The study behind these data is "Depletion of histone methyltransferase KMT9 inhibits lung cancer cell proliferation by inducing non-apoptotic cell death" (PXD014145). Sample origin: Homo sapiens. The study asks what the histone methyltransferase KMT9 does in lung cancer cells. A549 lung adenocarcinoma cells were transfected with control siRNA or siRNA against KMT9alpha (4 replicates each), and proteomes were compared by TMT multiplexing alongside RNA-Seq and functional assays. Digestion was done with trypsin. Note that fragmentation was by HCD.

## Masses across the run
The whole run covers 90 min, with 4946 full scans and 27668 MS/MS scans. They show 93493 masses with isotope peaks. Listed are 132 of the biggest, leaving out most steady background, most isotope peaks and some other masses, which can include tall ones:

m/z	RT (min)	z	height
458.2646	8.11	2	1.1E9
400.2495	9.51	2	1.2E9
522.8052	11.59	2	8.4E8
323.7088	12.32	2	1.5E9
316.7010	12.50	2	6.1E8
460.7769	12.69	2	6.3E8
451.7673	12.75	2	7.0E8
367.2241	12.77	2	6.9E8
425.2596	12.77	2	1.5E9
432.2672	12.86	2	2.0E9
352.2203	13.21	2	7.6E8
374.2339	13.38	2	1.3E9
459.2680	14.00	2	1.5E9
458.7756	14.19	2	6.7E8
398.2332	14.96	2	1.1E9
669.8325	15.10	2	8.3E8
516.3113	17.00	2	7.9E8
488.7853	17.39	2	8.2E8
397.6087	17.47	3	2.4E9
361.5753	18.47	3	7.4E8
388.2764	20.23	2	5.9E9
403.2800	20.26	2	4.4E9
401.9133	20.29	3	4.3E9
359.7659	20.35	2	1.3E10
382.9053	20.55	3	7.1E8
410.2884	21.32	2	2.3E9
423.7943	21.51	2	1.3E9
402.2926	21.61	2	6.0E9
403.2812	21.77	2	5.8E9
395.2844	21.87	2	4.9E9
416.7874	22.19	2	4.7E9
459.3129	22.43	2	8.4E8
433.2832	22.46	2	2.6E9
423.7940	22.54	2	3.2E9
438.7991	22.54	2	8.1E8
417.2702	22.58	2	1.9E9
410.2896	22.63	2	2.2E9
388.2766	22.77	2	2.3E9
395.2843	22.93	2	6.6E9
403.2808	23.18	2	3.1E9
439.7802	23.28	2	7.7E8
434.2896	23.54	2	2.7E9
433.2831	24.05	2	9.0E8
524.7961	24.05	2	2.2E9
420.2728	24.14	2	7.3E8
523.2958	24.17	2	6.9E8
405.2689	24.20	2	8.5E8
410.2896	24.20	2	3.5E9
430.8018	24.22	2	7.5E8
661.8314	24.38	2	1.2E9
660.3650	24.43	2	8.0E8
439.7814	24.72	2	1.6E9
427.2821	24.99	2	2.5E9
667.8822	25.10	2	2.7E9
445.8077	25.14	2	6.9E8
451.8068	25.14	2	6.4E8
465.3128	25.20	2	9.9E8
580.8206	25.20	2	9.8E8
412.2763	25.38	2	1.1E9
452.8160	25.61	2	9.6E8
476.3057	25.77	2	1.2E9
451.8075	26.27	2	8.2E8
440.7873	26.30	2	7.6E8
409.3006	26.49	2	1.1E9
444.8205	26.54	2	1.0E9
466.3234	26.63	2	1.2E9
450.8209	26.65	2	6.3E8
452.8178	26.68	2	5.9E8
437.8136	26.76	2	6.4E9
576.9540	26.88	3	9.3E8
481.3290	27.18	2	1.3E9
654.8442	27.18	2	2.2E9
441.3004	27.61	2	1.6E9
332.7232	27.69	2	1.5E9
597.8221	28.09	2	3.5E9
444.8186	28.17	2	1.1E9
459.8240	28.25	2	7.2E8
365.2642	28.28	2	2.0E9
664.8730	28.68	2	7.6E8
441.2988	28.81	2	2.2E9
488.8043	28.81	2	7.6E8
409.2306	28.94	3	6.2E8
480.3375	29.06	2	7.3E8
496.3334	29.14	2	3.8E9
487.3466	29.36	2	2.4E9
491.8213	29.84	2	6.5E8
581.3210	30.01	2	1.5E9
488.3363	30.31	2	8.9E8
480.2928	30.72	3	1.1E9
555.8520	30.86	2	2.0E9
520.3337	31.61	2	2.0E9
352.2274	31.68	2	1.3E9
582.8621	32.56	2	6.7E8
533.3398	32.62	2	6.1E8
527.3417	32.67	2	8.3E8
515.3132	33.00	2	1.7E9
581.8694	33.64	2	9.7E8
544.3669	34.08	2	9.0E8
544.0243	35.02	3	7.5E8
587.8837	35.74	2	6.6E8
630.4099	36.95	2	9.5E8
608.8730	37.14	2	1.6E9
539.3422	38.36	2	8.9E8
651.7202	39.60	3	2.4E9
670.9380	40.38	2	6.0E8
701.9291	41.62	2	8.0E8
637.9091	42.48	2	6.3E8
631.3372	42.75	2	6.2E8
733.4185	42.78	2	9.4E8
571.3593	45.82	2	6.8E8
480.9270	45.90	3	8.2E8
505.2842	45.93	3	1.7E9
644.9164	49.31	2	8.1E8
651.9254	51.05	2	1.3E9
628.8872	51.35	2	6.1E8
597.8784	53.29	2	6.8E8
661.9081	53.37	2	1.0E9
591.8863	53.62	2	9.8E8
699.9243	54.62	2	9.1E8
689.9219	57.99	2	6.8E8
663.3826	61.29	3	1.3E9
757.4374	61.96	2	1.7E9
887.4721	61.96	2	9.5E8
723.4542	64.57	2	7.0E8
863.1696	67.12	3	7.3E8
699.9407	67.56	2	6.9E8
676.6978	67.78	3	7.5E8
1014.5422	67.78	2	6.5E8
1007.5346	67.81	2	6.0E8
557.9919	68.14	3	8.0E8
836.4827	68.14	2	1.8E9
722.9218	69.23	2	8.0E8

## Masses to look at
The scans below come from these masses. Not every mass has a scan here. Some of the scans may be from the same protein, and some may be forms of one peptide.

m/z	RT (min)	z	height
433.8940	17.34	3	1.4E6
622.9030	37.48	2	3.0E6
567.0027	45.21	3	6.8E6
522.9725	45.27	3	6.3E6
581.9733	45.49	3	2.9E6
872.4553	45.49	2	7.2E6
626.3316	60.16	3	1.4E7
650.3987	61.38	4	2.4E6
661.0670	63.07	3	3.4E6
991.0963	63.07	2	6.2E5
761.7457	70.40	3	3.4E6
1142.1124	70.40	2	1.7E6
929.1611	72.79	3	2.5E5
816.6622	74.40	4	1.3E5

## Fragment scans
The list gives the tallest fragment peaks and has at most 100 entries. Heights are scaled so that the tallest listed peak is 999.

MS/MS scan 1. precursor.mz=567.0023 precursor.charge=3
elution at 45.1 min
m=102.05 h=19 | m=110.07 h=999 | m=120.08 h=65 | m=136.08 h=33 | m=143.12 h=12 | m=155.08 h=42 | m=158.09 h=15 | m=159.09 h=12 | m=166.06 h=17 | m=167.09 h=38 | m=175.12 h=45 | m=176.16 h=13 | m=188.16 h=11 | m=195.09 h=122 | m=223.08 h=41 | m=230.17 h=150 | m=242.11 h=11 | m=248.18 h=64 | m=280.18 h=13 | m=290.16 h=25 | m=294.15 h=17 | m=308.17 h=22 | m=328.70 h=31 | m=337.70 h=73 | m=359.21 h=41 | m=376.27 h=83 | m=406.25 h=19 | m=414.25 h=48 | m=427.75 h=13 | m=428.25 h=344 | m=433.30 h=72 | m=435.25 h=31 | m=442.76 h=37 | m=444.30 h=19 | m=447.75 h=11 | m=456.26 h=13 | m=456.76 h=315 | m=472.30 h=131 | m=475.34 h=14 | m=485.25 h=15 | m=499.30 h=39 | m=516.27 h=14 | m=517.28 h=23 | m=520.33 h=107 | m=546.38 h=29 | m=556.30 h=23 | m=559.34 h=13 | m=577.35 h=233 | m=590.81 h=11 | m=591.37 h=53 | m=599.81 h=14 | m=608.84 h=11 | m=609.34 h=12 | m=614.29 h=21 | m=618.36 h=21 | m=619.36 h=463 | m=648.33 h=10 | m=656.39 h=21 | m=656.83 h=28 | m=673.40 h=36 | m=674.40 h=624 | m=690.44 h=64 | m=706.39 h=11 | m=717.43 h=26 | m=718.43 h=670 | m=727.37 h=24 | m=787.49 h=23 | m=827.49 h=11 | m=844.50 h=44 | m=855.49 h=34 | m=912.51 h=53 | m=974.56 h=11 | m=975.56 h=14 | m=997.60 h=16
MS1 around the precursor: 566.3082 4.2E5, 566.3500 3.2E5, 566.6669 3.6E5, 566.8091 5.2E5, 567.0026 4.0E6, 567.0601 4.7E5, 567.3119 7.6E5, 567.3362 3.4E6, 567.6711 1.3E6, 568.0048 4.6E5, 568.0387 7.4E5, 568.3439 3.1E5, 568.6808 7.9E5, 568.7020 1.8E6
Match: (+229.16)-ELFVHGLPGSGK(+229.16)
P(correct): 99%
Protein: Schlafen family member 5 (SLFN5, Q08AF3) (or a close relative)
Matched peaks: y1 376.27, y2 433.30, y3 520.33, y4 577.35, y5 674.40, y5^2 337.70, y6 787.49, y7 844.50, b1 359.21, b2 472.30, b3 619.36, b4 718.43, b5 855.49, b5^2 428.25, b6 912.51, b6^2 456.76, y4-18 559.34, y4-18^2 280.18, y5-18 656.39, y5-18^2 328.70, b6-18^2 447.75, a2 444.30, a3 591.37, a4 690.44, a5 827.49, int(PG) 155.08, int(HG-28) 167.09, int(HG) 195.09, int(PGS) 242.11, int(VHG) 294.15, int(HGL) 308.17, Imm-E 102.05, Imm-H 110.07, Imm-F 120.08, cleaved tag 230.17

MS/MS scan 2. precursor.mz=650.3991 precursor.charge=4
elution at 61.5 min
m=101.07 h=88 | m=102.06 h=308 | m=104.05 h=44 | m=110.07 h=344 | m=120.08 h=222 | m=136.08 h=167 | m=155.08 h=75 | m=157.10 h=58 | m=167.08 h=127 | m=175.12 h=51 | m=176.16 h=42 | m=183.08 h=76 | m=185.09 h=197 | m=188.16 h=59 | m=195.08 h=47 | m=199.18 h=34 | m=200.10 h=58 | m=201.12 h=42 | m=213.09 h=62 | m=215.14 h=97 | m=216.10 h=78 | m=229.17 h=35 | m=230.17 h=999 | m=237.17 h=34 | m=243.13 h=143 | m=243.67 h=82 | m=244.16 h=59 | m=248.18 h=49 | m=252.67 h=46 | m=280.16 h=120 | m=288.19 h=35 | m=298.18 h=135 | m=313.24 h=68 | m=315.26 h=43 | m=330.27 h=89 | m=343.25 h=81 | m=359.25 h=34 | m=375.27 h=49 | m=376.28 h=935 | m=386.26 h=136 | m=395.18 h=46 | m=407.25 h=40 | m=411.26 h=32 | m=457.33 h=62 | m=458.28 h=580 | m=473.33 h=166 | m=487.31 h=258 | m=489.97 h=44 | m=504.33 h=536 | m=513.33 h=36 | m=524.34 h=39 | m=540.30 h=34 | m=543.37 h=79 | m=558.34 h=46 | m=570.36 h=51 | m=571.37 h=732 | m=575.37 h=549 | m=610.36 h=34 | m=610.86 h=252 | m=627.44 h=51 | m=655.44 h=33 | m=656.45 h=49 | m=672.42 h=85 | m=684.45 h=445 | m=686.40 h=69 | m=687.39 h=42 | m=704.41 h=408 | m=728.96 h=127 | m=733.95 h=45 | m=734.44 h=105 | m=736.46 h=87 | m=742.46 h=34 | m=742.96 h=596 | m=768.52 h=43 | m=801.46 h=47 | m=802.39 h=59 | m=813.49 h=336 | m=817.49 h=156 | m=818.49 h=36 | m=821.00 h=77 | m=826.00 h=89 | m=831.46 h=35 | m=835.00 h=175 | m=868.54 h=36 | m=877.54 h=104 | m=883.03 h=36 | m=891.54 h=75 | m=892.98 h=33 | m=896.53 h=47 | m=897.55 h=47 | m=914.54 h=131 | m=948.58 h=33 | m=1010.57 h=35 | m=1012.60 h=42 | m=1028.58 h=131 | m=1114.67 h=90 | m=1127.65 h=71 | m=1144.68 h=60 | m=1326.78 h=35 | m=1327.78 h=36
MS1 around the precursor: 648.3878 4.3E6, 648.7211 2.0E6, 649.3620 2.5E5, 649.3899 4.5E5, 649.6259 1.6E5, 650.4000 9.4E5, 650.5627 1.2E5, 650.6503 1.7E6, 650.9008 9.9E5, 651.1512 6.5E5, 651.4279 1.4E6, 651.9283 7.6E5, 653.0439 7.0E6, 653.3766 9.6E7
Match: (+229.16)-LDIIETNVK(+229.16)PSILEAQK(+229.16)
P(correct): 99%
Protein: Elongator complex protein 1 (ELP1, O95163)
Matched peaks: y1 376.28, y2 504.33, y2^2 252.67, y3 575.37, y3^2 288.19, y4 704.41, y5 817.49, y8 1114.67, y9^2 736.46, y10^3 524.34, b1 343.25, b2 458.28, b3 571.37, b4 684.45, b5 813.49, b6 914.54, b7 1028.58, b8 1127.65, b9^2 742.96, b11^2 835.00, b12^2 891.54, b14^2 1012.60, y1-17 359.25, y2-17 487.31, y2-17^2 244.16, y3-17 558.34, y4-18 686.40, y4-17 687.39, b6-18 896.53, b7-18 1010.57, b9-18^2 733.95, b9-17^2 734.44, b11-18^2 826.00, b12-17^2 883.03, a1 315.26, a3 543.37, a4 656.45, int(PS-28) 157.10, int(PS-18) 167.08, int(PS) 185.09, int(AQ) 200.10, int(SI) 201.12, int(IE-28) 215.14, int(TN) 216.10, int(IE) 243.13, int(PSI-18) 280.16, int(PSI) 298.18, int(PSIL) 411.26, int(VK(+229.16)) 457.33, int(PSILE) 540.30, int(K(+229.16)PSI) 655.44, int(TNVK(+229.16)) 672.42, Imm-Q 101.07, Imm-E 102.06, cleaved tag 230.17

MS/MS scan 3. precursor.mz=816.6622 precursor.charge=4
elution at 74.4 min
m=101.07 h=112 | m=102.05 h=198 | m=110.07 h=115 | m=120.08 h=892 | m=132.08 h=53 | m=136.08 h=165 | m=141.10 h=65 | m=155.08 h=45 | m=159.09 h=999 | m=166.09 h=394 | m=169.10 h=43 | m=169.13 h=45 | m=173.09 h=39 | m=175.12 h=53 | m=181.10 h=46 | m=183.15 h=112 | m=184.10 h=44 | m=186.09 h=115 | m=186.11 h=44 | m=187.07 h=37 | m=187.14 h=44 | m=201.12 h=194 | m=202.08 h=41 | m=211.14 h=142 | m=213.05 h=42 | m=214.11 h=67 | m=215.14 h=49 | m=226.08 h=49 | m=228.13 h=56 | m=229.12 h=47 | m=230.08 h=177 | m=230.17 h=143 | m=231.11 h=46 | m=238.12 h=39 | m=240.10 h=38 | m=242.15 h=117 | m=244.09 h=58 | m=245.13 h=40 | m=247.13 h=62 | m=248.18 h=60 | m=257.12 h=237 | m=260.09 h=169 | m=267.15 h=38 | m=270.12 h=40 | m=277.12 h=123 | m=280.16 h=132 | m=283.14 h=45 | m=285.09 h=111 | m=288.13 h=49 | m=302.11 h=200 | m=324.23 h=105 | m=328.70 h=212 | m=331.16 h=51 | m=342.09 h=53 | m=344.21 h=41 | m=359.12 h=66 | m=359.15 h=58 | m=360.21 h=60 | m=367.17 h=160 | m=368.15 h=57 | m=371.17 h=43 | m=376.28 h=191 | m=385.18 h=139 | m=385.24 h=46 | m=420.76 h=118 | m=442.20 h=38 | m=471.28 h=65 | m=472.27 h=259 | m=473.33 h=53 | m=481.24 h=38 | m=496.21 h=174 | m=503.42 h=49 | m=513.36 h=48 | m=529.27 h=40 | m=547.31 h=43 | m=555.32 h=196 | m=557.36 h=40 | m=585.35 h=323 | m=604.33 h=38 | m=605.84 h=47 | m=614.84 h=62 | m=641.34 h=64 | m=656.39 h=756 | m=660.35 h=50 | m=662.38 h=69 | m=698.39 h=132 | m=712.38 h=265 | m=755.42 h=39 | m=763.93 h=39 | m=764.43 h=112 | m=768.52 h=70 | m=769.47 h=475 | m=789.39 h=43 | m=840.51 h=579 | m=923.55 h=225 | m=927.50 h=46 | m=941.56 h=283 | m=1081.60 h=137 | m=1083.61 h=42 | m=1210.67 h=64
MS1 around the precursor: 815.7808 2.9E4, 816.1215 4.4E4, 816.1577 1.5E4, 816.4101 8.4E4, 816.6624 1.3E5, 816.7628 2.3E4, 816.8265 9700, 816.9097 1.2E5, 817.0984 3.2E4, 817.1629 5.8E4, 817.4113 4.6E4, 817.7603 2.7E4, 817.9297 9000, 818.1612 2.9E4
Match: (+229.16)-NQLALATWTIQGAANALSGDVWDIDNEF isolated at M+1
P(correct): 85%
Protein: Transferrin receptor protein 1 (TFRC, P02786)
Matched peaks: y1 166.09, b1 344.21, b2 472.27, b3 585.35, b4 656.39, b5 769.47, b6 840.51, b7 941.56, y2-18 277.12, b7-18 923.55, b9-18 1210.67, a3 557.36, int(AT-18) 155.08, int(AT) 173.09, int(QG) 186.09, int(TI-28) 187.14, int(LS) 201.12, int(DN-28) 202.08, int(TI) 215.14, int(NE-18) 226.08, int(DI) 229.12, int(DN) 230.08, int(QL) 242.15, int(NE) 244.09, int(QGA) 257.12, int(SGD) 260.09, int(TW-18) 270.12, int(TW) 288.13, int(WD) 302.11, int(DNE) 359.12, int(SGDV) 359.15, int(WTIQ) 529.27, Imm-Q 101.07, Imm-E 102.05, Imm-F 120.08, Imm-W 159.09, cleaved tag 230.17

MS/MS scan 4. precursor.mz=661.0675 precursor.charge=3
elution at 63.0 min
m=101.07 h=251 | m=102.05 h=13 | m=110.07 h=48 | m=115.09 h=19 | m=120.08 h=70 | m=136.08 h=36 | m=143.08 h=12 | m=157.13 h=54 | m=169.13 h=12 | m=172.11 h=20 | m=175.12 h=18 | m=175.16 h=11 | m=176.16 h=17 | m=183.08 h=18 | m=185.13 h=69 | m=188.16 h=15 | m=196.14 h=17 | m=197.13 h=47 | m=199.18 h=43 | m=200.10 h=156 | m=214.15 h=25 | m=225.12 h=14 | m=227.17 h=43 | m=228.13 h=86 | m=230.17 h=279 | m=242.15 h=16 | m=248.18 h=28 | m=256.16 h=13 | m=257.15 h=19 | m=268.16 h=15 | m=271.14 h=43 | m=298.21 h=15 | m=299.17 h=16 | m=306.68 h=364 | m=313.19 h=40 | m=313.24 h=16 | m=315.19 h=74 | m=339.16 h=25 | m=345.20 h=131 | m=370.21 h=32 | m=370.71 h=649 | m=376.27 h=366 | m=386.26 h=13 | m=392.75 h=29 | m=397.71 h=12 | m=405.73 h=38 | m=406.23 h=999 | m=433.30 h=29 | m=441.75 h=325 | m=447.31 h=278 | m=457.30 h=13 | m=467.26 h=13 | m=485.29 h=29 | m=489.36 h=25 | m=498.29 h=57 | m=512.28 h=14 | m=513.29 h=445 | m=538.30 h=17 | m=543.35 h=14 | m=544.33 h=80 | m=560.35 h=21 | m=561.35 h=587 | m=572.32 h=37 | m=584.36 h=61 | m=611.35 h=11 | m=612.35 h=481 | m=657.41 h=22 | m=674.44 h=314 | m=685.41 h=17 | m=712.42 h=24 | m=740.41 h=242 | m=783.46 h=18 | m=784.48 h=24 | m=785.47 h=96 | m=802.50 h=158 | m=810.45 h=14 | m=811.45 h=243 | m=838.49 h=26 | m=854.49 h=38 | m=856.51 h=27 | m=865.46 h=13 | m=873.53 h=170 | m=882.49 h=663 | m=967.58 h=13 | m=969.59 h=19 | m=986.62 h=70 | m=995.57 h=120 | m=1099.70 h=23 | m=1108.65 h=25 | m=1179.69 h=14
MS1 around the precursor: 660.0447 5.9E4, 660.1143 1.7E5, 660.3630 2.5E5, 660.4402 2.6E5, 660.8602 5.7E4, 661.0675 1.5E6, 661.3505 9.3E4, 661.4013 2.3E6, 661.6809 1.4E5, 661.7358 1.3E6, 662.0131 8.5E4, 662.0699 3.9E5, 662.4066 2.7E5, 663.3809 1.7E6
Match: (+229.16)-DPAVQAAILAQLNAK(+229.16)
P(correct): 99%
Protein: RNA polymerase-associated protein RTF1 homolog (RTF1, Q92541)
Matched peaks: y1 376.27, y2 447.31, y3 561.35, y4 674.44, y5 802.50, y6 873.53, y7 986.62, y8 1099.70, b1 345.20, b3 513.29, b4 612.35, b5 740.41, b6 811.45, b7 882.49, b8 995.57, b9 1108.65, b10 1179.69, y3-18 543.35, y3-17 544.33, y4-17 657.41, y5-17 785.47, y6-17 856.51, y7-17 969.59, b7-17 865.46, a3 485.29, a4 584.36, a5 712.42, a6 783.46, a7 854.49, a8 967.58, int(AA-28) 115.09, int(AA) 143.08, int(AI-28) 157.13, int(QA-28) 172.11, int(AI) 185.13, int(IL-28) 199.18, int(QA) 200.10, int(QL-28) 214.15, int(IL) 227.17, int(VQ) 228.13, int(QL) 242.15, int(AAI) 256.16, int(PAV) 268.16, int(QAA) 271.14, int(AIL) 298.21, int(AVQ) 299.17, int(LAQ) 313.19, int(AVQA) 370.21, int(PAVQA) 467.26, int(PAVQAA) 538.30, Imm-Q 101.07, cleaved tag 230.17

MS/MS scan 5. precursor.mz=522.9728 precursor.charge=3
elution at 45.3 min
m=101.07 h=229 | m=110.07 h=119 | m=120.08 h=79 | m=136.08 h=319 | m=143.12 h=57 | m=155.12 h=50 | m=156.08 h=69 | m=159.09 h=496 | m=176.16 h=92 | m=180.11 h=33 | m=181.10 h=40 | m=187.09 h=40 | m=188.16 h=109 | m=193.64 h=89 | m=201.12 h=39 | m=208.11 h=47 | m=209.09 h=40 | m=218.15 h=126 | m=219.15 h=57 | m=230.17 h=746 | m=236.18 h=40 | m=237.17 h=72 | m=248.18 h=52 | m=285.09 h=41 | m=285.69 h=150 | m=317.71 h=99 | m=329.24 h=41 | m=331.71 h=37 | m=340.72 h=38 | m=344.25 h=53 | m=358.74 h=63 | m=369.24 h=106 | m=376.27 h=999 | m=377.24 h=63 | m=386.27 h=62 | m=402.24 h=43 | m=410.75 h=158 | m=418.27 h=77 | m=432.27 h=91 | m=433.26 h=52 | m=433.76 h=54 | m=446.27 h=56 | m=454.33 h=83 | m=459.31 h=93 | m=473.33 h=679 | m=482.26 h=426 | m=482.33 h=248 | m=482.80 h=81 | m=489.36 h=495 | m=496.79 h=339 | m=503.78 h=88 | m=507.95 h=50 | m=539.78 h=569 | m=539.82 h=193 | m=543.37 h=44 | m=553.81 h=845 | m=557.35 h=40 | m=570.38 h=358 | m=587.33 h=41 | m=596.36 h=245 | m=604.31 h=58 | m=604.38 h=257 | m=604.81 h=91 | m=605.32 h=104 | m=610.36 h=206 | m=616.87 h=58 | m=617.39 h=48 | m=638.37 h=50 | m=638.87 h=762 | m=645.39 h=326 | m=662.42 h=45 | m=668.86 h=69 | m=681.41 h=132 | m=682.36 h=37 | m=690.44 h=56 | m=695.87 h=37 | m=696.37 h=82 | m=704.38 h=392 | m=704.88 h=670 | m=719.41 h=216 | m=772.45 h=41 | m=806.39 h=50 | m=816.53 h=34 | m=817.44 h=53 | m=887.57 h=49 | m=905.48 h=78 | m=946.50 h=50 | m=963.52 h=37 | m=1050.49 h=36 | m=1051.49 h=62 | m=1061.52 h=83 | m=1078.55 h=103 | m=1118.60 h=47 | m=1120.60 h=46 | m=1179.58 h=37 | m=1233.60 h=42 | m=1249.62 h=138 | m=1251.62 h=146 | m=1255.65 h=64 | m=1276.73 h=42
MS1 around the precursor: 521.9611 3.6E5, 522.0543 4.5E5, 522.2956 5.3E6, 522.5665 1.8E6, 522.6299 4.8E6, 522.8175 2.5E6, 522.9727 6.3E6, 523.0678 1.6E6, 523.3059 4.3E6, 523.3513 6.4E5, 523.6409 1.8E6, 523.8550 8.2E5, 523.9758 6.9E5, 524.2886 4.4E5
Match: (+229.16)-RLYWDDLK(+229.16)
P(correct): 99%
Protein: Transferrin receptor protein 1 (TFRC, P02786)
Matched peaks: y1 376.27, y2 489.36, y3 604.38, y4 719.41, y5 905.48, b1 386.27, b1^2 193.64, b3 662.42, b3^2 331.71, b5 963.52, b5^2 482.26, b6 1078.55, b6^2 539.78, b2-17 482.33, b3-17 645.39, b5-17 946.50, b6-17 1061.52, Imm-Y 136.08, Imm-W 159.09, cleaved tag 230.17

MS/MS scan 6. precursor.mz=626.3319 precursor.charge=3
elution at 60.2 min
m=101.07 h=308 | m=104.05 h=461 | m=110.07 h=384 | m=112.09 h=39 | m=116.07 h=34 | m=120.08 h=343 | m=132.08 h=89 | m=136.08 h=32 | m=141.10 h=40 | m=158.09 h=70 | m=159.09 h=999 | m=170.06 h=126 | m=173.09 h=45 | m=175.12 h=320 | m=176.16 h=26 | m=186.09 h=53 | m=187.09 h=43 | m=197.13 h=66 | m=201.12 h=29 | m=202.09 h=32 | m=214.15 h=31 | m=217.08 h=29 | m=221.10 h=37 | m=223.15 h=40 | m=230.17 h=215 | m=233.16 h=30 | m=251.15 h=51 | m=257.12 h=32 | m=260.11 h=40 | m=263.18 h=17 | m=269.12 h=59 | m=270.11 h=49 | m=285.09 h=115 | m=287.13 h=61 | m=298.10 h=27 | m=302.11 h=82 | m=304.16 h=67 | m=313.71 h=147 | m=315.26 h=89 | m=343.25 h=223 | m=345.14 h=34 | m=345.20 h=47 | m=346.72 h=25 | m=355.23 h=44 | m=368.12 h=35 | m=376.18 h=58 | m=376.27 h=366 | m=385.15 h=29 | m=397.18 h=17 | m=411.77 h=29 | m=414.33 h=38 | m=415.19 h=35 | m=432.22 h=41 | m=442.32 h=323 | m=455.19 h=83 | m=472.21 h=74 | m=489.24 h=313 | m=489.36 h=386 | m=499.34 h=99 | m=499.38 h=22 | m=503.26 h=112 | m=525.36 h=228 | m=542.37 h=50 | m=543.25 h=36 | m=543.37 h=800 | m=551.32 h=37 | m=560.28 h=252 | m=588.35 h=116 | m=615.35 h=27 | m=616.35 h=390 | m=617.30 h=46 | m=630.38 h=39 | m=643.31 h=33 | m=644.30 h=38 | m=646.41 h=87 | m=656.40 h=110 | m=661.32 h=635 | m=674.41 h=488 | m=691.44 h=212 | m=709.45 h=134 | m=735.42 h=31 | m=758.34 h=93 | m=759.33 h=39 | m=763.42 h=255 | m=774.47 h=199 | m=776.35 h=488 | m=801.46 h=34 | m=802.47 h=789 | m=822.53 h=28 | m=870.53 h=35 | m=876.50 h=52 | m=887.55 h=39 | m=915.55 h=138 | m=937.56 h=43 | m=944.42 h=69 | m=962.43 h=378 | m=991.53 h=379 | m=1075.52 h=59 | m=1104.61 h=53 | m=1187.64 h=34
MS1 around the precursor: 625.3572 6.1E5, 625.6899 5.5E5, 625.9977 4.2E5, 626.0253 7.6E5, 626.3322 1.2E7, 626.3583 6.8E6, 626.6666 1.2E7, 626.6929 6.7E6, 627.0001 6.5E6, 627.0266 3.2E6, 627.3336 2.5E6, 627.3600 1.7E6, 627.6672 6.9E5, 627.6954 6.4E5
Match: (+229.16)-LVTMQIWDTAGQER
P(correct): 99%
Protein: Ras-related protein Rab-7a (RAB7A, P51149)
Matched peaks: y1 175.12, y2 304.16, y3 432.22, y4 489.24, y5 560.28, y6 661.32, y7 776.35, y8 962.43, y9 1075.52, b1 343.25, b2 442.32, b3 543.37, b4 674.41, b5 802.47, b6 915.55, y1-17 158.09, y2-17 287.13, y3-17 415.19, y4-17 472.21, y5-17 543.25, y6-18 643.31, y6-17 644.30, y7-18 758.34, y7-17 759.33, y8-18 944.42, b3-18 525.36, b4-18 656.40, a1 315.26, a2 414.33, a4 646.41, a5 774.47, a6 887.55, int(TA) 173.09, int(GQ) 186.09, int(VT) 201.12, int(DT) 217.08, int(AGQ) 257.12, int(MQ) 260.11, int(WD) 302.11, int(DTAG) 345.14, Imm-Q 101.07, Imm-M 104.05, Imm-R-17 112.09, Imm-W 159.09, cleaved tag 230.17
Likely also present: (+229.16)-DTGIFLDLM(+15.99)HLK(+229.16) (3+, m/z 626.36): y1 376.27, y2 489.36, b3 503.26, b4 616.35, b5 763.42, b6 876.50, b7 991.53, b8 1104.61

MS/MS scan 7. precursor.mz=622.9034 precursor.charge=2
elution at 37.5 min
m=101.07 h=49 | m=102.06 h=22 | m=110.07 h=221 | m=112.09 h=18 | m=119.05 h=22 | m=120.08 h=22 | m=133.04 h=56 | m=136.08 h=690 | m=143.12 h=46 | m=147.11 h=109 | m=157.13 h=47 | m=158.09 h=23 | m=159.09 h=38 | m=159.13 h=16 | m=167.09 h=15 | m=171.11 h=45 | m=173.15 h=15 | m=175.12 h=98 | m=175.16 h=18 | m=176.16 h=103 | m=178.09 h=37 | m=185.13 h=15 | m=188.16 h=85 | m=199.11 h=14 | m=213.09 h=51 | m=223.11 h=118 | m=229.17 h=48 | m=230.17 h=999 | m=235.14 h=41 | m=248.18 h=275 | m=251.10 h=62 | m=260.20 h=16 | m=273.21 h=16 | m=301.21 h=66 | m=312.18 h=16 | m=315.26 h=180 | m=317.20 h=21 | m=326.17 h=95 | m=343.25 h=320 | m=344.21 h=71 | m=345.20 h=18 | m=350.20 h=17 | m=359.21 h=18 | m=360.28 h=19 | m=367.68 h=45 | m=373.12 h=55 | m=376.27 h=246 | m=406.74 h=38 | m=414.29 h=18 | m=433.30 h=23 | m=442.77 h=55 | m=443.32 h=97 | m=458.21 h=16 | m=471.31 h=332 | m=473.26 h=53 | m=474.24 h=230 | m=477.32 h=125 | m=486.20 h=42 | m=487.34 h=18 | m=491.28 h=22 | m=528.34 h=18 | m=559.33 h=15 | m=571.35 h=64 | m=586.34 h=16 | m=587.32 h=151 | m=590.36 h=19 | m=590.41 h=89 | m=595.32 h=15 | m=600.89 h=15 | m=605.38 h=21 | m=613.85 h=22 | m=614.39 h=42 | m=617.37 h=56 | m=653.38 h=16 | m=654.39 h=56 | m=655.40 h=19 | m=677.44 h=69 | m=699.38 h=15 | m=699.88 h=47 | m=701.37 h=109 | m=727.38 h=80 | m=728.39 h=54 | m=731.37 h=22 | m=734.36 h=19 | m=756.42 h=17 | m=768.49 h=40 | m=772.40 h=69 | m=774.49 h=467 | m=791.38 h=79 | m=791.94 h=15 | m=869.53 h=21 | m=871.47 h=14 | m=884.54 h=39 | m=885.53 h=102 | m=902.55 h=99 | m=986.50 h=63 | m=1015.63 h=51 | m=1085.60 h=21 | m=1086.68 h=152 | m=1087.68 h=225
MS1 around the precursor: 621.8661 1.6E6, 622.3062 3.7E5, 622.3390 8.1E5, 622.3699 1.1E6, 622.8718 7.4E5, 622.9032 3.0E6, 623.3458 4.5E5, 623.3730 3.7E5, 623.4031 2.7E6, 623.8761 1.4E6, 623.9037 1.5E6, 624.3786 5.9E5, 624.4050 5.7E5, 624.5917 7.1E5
Match: (+229.16)-IQPSLTK(+229.16)
P(correct): 99%
Protein: F-box only protein 38 (FBXO38, Q6PIJ6)
Matched peaks: y1 376.27, y2 477.32, y3 590.41, y4 677.44, y5 774.49, y6 902.55, b1 343.25, b2 471.31, b4 655.40, b5 768.49, b6 869.53, y6-18 884.54, y6-17 885.53, y6-18^2 442.77, a1 315.26, a2 443.32, precursor-17^2 614.39, Imm-Q 101.07, cleaved tag 230.17

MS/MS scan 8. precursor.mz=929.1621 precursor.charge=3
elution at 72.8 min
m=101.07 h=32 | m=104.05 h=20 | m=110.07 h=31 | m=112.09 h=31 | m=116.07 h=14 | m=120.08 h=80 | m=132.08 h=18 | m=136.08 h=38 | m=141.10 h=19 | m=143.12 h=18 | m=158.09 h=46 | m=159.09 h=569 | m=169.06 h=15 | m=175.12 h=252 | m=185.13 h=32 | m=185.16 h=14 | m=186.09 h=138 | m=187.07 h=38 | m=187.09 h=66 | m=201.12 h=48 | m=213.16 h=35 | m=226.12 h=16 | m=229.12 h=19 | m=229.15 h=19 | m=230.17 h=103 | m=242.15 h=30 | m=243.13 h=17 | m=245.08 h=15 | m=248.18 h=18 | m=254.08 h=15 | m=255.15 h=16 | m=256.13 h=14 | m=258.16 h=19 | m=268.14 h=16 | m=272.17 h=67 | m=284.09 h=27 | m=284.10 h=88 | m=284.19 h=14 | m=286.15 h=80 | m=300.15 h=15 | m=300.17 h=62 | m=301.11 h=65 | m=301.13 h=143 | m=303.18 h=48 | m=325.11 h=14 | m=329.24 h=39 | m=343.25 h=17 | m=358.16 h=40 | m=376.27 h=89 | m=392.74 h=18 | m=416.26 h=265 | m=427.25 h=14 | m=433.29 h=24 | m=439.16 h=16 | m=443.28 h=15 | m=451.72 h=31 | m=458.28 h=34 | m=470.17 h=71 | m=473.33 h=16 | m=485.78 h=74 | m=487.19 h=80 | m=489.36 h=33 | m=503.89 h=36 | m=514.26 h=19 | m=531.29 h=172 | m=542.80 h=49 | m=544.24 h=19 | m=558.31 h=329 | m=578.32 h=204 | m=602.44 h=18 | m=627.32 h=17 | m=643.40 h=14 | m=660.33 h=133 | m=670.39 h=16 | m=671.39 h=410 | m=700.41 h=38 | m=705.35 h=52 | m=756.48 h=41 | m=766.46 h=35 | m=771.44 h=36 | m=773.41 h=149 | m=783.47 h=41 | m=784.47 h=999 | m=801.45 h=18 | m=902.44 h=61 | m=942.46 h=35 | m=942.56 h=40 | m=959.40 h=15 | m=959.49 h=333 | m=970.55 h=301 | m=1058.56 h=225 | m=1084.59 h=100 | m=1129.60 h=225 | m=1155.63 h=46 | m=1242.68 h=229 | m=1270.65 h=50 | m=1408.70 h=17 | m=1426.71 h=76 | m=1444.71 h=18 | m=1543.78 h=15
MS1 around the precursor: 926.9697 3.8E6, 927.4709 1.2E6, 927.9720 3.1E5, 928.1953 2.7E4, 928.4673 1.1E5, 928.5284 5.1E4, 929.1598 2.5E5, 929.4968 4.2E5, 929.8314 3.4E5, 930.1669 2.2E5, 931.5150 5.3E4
Match: (+229.16)-VNDLLWNADSSVLAVWLEDLQR
P(correct): 99%
Protein: Elongator complex protein 1 (ELP1, O95163)
Matched peaks: y1 175.12, y2 303.18, y3 416.26, y4 531.29, y5 660.33, y6 773.41, y7 959.49, y8 1058.56, y9 1129.60, y10 1242.68, b1 329.24, b2 443.28, b3 558.31, b4 671.39, b5 784.47, b6 970.55, b7 1084.59, b8 1155.63, b9 1270.65, b11 1444.71, b12 1543.78, y1-17 158.09, y2-17 286.15, y4-17 514.26, y7-17 942.46, b5-18 766.46, b11-18 1426.71, a4 643.40, a5 756.48, a6 942.56, int(LA) 185.13, int(VL-28) 185.16, int(NA) 186.09, int(AD) 187.07, int(DL-28) 201.12, int(VL) 213.16, int(DL) 229.12, int(LQ) 242.15, int(LE) 243.13, int(ED) 245.08, int(LW-28) 272.17, int(VLA) 284.19, int(LW) 300.17, int(NAD) 301.11, int(WN) 301.13, int(LED) 358.16, int(WNAD) 487.19, int(WLED) 544.24, Imm-Q 101.07, Imm-R-17 112.09, Imm-W 159.09, cleaved tag 230.17

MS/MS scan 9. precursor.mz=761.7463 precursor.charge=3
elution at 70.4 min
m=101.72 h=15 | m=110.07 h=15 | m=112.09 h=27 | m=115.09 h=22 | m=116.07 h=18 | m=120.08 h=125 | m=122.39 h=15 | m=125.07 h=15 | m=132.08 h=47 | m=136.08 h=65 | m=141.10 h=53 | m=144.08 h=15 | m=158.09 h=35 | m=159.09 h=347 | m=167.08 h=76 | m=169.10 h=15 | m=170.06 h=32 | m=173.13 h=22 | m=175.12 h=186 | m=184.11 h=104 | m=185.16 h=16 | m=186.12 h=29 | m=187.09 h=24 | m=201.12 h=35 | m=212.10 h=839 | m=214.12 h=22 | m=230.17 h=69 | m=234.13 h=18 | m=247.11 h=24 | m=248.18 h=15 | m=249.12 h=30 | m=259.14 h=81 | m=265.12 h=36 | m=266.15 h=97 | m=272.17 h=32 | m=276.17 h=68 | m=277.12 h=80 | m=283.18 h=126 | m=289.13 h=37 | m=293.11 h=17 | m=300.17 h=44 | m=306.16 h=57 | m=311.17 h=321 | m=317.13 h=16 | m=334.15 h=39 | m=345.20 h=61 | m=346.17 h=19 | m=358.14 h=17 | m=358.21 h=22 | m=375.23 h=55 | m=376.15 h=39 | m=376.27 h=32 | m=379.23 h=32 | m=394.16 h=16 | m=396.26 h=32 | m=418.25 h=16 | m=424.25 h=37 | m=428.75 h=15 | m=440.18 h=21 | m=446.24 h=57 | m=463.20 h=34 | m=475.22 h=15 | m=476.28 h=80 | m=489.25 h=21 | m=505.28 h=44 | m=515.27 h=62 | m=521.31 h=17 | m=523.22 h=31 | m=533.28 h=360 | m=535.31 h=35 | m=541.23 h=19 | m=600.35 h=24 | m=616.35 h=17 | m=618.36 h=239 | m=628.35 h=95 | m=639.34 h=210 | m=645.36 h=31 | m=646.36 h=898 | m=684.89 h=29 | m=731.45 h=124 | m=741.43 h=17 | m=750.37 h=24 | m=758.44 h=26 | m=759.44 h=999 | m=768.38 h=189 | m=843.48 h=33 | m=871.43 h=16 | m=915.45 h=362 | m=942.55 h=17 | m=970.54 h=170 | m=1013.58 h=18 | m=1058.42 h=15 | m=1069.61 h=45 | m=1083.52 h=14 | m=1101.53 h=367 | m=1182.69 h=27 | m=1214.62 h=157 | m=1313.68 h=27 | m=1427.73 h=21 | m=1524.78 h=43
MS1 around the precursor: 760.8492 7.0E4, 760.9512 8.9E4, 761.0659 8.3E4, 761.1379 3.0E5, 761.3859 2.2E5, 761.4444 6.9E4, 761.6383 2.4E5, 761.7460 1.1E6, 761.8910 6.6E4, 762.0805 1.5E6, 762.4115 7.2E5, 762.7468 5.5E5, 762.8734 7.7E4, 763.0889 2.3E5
Match: (+229.16)-DTSLIPNVLWFEYTVTR
P(correct): 99%
Protein: Dolichyldiphosphatase 1 (DOLPP1, Q86YN1)
Matched peaks: y1 175.12, y2 276.17, y3 375.23, y4 476.28, y5 639.34, y6 768.38, y7 915.45, y8 1101.53, y9 1214.62, y10 1313.68, y11 1427.73, y12 1524.78, b1 345.20, b2 446.24, b3 533.28, b4 646.36, b5 759.44, b7 970.54, b8 1069.61, b9 1182.69, y1-17 158.09, y2-17 259.14, y3-17 358.21, y5-18^2 311.17, y6-18 750.37, y8-18 1083.52, b3-18 515.27, b4-18 628.35, b5-18 741.43, a2 418.25, a3 505.28, a4 618.36, a5 731.45, a7 942.55, int(SL-28) 173.13, int(PN-28) 184.11, int(NV-28) 186.12, int(SL) 201.12, int(PN) 212.10, int(NV) 214.12, int(YT-18) 247.11, int(FE-28) 249.12, int(YT) 265.12, int(LW-28) 272.17, int(FE) 277.12, int(EY) 293.11, int(LW) 300.17, int(WF-28) 306.16, int(WF) 334.15, int(EYT-18) 376.15, int(EYT) 394.16, int(IPNV) 424.25, int(FEY) 440.18, int(WFE) 463.20, int(FEYT) 541.23, Imm-R-17 112.09, Imm-F 120.08, Imm-Y 136.08, Imm-W 159.09, cleaved tag 230.17

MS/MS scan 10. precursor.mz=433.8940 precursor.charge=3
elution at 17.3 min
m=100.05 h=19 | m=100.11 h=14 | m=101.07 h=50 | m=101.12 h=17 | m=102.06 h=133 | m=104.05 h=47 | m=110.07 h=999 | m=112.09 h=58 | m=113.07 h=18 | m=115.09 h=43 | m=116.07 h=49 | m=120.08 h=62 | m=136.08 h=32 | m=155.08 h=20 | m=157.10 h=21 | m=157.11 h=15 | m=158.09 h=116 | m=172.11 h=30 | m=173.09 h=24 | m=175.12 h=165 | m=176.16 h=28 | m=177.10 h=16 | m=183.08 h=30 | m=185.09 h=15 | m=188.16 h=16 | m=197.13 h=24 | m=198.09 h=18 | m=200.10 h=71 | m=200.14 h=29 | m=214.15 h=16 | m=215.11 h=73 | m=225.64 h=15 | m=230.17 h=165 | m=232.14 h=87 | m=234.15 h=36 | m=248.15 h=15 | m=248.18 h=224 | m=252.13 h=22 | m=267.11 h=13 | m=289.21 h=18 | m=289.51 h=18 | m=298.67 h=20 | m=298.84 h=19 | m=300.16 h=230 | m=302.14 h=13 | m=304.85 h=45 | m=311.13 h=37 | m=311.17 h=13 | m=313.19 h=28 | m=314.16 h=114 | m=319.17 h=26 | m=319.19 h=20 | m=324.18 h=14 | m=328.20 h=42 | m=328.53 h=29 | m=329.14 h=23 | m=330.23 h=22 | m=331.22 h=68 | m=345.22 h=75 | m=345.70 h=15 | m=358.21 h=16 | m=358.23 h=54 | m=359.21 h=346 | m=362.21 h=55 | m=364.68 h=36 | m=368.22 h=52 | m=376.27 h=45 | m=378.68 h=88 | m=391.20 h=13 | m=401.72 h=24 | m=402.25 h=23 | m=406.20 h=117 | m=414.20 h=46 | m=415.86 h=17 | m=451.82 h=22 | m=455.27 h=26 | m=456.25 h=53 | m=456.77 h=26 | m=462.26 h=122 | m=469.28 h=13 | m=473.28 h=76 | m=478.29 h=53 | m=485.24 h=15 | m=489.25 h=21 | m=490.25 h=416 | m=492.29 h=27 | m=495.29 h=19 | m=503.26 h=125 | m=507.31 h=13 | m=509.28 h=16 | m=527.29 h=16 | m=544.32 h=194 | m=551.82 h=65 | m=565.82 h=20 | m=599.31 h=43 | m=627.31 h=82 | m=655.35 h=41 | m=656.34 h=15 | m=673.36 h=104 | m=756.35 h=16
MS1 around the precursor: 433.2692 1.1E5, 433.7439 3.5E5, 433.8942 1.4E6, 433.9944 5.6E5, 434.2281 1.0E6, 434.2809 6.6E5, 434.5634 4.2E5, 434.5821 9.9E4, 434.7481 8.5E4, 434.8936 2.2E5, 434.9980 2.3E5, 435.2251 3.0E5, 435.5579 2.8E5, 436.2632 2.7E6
Match: (+229.16)-EMHEAQLGR
P(correct): 99%
Protein: E3 ubiquitin-protein ligase TRIM41 (TRIM41, Q8WV44)
Matched peaks: y1 175.12, y2 232.14, y3 345.22, y4 473.28, y5 544.32, y6 673.36, b1 359.21, b2 490.25, b3 627.31, b3^2 314.16, b4 756.35, b4^2 378.68, b5^2 414.20, y1-18 157.11, y1-17 158.09, y2-17 215.11, y3-17 328.20, y4-18 455.27, y4-17 456.25, y5-17 527.29, y6-18 655.35, y6-17 656.34, a1 331.22, a2 462.26, a3 599.31, int(AQ-28) 172.11, int(AQ) 200.10, int(HE) 267.11, int(EAQ-18) 311.13, int(EAQ) 329.14, Imm-Q 101.07, Imm-E 102.06, Imm-M 104.05, Imm-H 110.07, Imm-R-17 112.09, cleaved tag 230.17

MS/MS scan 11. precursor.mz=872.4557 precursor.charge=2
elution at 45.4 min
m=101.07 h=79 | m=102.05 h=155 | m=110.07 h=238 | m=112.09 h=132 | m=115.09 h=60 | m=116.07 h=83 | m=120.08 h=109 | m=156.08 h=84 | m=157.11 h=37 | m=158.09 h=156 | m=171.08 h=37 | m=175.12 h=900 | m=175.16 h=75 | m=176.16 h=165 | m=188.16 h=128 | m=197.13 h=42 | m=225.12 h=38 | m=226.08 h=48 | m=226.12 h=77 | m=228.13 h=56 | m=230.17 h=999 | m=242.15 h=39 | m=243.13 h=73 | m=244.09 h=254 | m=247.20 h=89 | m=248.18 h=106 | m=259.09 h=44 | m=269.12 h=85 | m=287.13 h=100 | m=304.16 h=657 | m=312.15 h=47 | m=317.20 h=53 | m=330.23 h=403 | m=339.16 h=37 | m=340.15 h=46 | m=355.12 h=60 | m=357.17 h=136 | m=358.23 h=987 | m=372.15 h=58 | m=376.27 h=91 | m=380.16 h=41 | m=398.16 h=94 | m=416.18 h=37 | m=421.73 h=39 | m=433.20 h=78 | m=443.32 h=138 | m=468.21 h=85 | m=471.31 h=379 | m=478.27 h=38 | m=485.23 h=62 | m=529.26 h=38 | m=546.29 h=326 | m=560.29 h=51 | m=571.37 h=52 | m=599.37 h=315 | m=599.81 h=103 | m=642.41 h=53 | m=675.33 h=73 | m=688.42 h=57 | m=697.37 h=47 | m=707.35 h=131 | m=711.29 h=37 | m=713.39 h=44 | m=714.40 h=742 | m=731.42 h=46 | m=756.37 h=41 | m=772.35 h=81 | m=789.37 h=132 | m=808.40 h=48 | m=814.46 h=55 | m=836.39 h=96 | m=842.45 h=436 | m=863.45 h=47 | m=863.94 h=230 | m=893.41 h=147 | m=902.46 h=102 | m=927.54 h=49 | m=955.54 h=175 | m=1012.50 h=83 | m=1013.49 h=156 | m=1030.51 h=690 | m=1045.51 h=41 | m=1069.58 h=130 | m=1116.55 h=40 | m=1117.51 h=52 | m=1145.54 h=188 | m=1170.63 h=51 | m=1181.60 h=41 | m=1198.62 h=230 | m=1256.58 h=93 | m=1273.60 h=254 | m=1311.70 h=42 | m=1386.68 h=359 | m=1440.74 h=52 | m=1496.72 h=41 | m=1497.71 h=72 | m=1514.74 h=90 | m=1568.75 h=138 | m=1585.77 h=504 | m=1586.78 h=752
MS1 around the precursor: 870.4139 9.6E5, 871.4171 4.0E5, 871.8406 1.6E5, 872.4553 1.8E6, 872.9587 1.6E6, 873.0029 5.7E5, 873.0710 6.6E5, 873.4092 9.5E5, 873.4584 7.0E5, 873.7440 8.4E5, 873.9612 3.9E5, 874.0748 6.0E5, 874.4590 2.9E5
Match: (+229.16)-QIQDQLNELEER
P(correct): 99%
Protein: RNA polymerase-associated protein RTF1 homolog (RTF1, Q92541)
Matched peaks: y1 175.12, y2 304.16, y3 433.20, y4 546.29, y5 675.33, y6 789.37, y7 902.46, y8 1030.51, y9 1145.54, y10 1273.60, y11 1386.68, b1 358.23, b2 471.31, b3 599.37, b4 714.40, b5 842.45, b6 955.54, b7 1069.58, b8 1198.62, b9 1311.70, b10 1440.74, y1-18 157.11, y1-17 158.09, y2-17 287.13, y3-17 416.18, y4-17 529.26, y6-17 772.35, y8-18 1012.50, y8-17 1013.49, y10-17 1256.58, b4-17 697.37, b8-17 1181.60, a1 330.23, a2 443.32, a3 571.37, a5 814.46, a6 927.54, a8 1170.63, precursor-18^2 863.45, precursor-17^2 863.94, int(EL-18) 225.12, int(LN) 228.13, int(IQ) 242.15, int(EL) 243.13, int(QD) 244.09, int(EE) 259.09, int(IQD) 357.17, int(QDQ) 372.15, int(IQDQ) 485.23, Imm-Q 101.07, Imm-E 102.05, Imm-R-17 112.09, cleaved tag 230.17

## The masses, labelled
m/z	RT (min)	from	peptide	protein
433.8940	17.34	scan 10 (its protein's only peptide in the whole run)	(+229.16)-EMHEAQLGR	TRIM41 (rests on one peptide)
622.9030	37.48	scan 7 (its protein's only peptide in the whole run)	(+229.16)-IQPSLTK(+229.16)	FBXO38 (rests on one peptide)
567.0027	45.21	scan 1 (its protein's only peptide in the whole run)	(+229.16)-ELFVHGLPGSGK(+229.16)	SLFN5 (or a close relative) (rests on one peptide)
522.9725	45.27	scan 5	(+229.16)-RLYWDDLK(+229.16)	TFRC
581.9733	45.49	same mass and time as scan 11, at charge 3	(+229.16)-QIQDQLNELEER	RTF1
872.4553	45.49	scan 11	(+229.16)-QIQDQLNELEER	RTF1
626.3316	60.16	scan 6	(+229.16)-LVTMQIWDTAGQER	RAB7A
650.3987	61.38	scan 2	(+229.16)-LDIIETNVK(+229.16)PSILEAQK(+229.16)	ELP1
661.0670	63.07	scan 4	(+229.16)-DPAVQAAILAQLNAK(+229.16)	RTF1
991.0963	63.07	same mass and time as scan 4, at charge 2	(+229.16)-DPAVQAAILAQLNAK(+229.16)	RTF1
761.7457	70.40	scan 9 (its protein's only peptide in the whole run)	(+229.16)-DTSLIPNVLWFEYTVTR	DOLPP1 (rests on one peptide)
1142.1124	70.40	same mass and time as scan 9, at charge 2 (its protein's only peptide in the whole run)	(+229.16)-DTSLIPNVLWFEYTVTR	DOLPP1 (rests on one peptide)
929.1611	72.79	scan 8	(+229.16)-VNDLLWNADSSVLAVWLEDLQR	ELP1
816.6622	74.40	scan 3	(+229.16)-NQLALATWTIQGAANALSGDVWDIDNEF isolated at M+1	TFRC

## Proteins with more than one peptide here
- Scans 2 and 8: 2 peptides of Elongator complex protein 1 (ELP1, O95163). These scans cover residues 289-310 and 1102-1118 of its 1332 residues.
- Scans 3 and 5: 2 peptides of Transferrin receptor protein 1 (TFRC, P02786). These scans cover residues 121-128 and 733-760 of its 760 residues.
- Scans 4 and 11: 2 peptides of RNA polymerase-associated protein RTF1 homolog (RTF1, Q92541). These scans cover residues 534-545 and 609-623 of its 710 residues.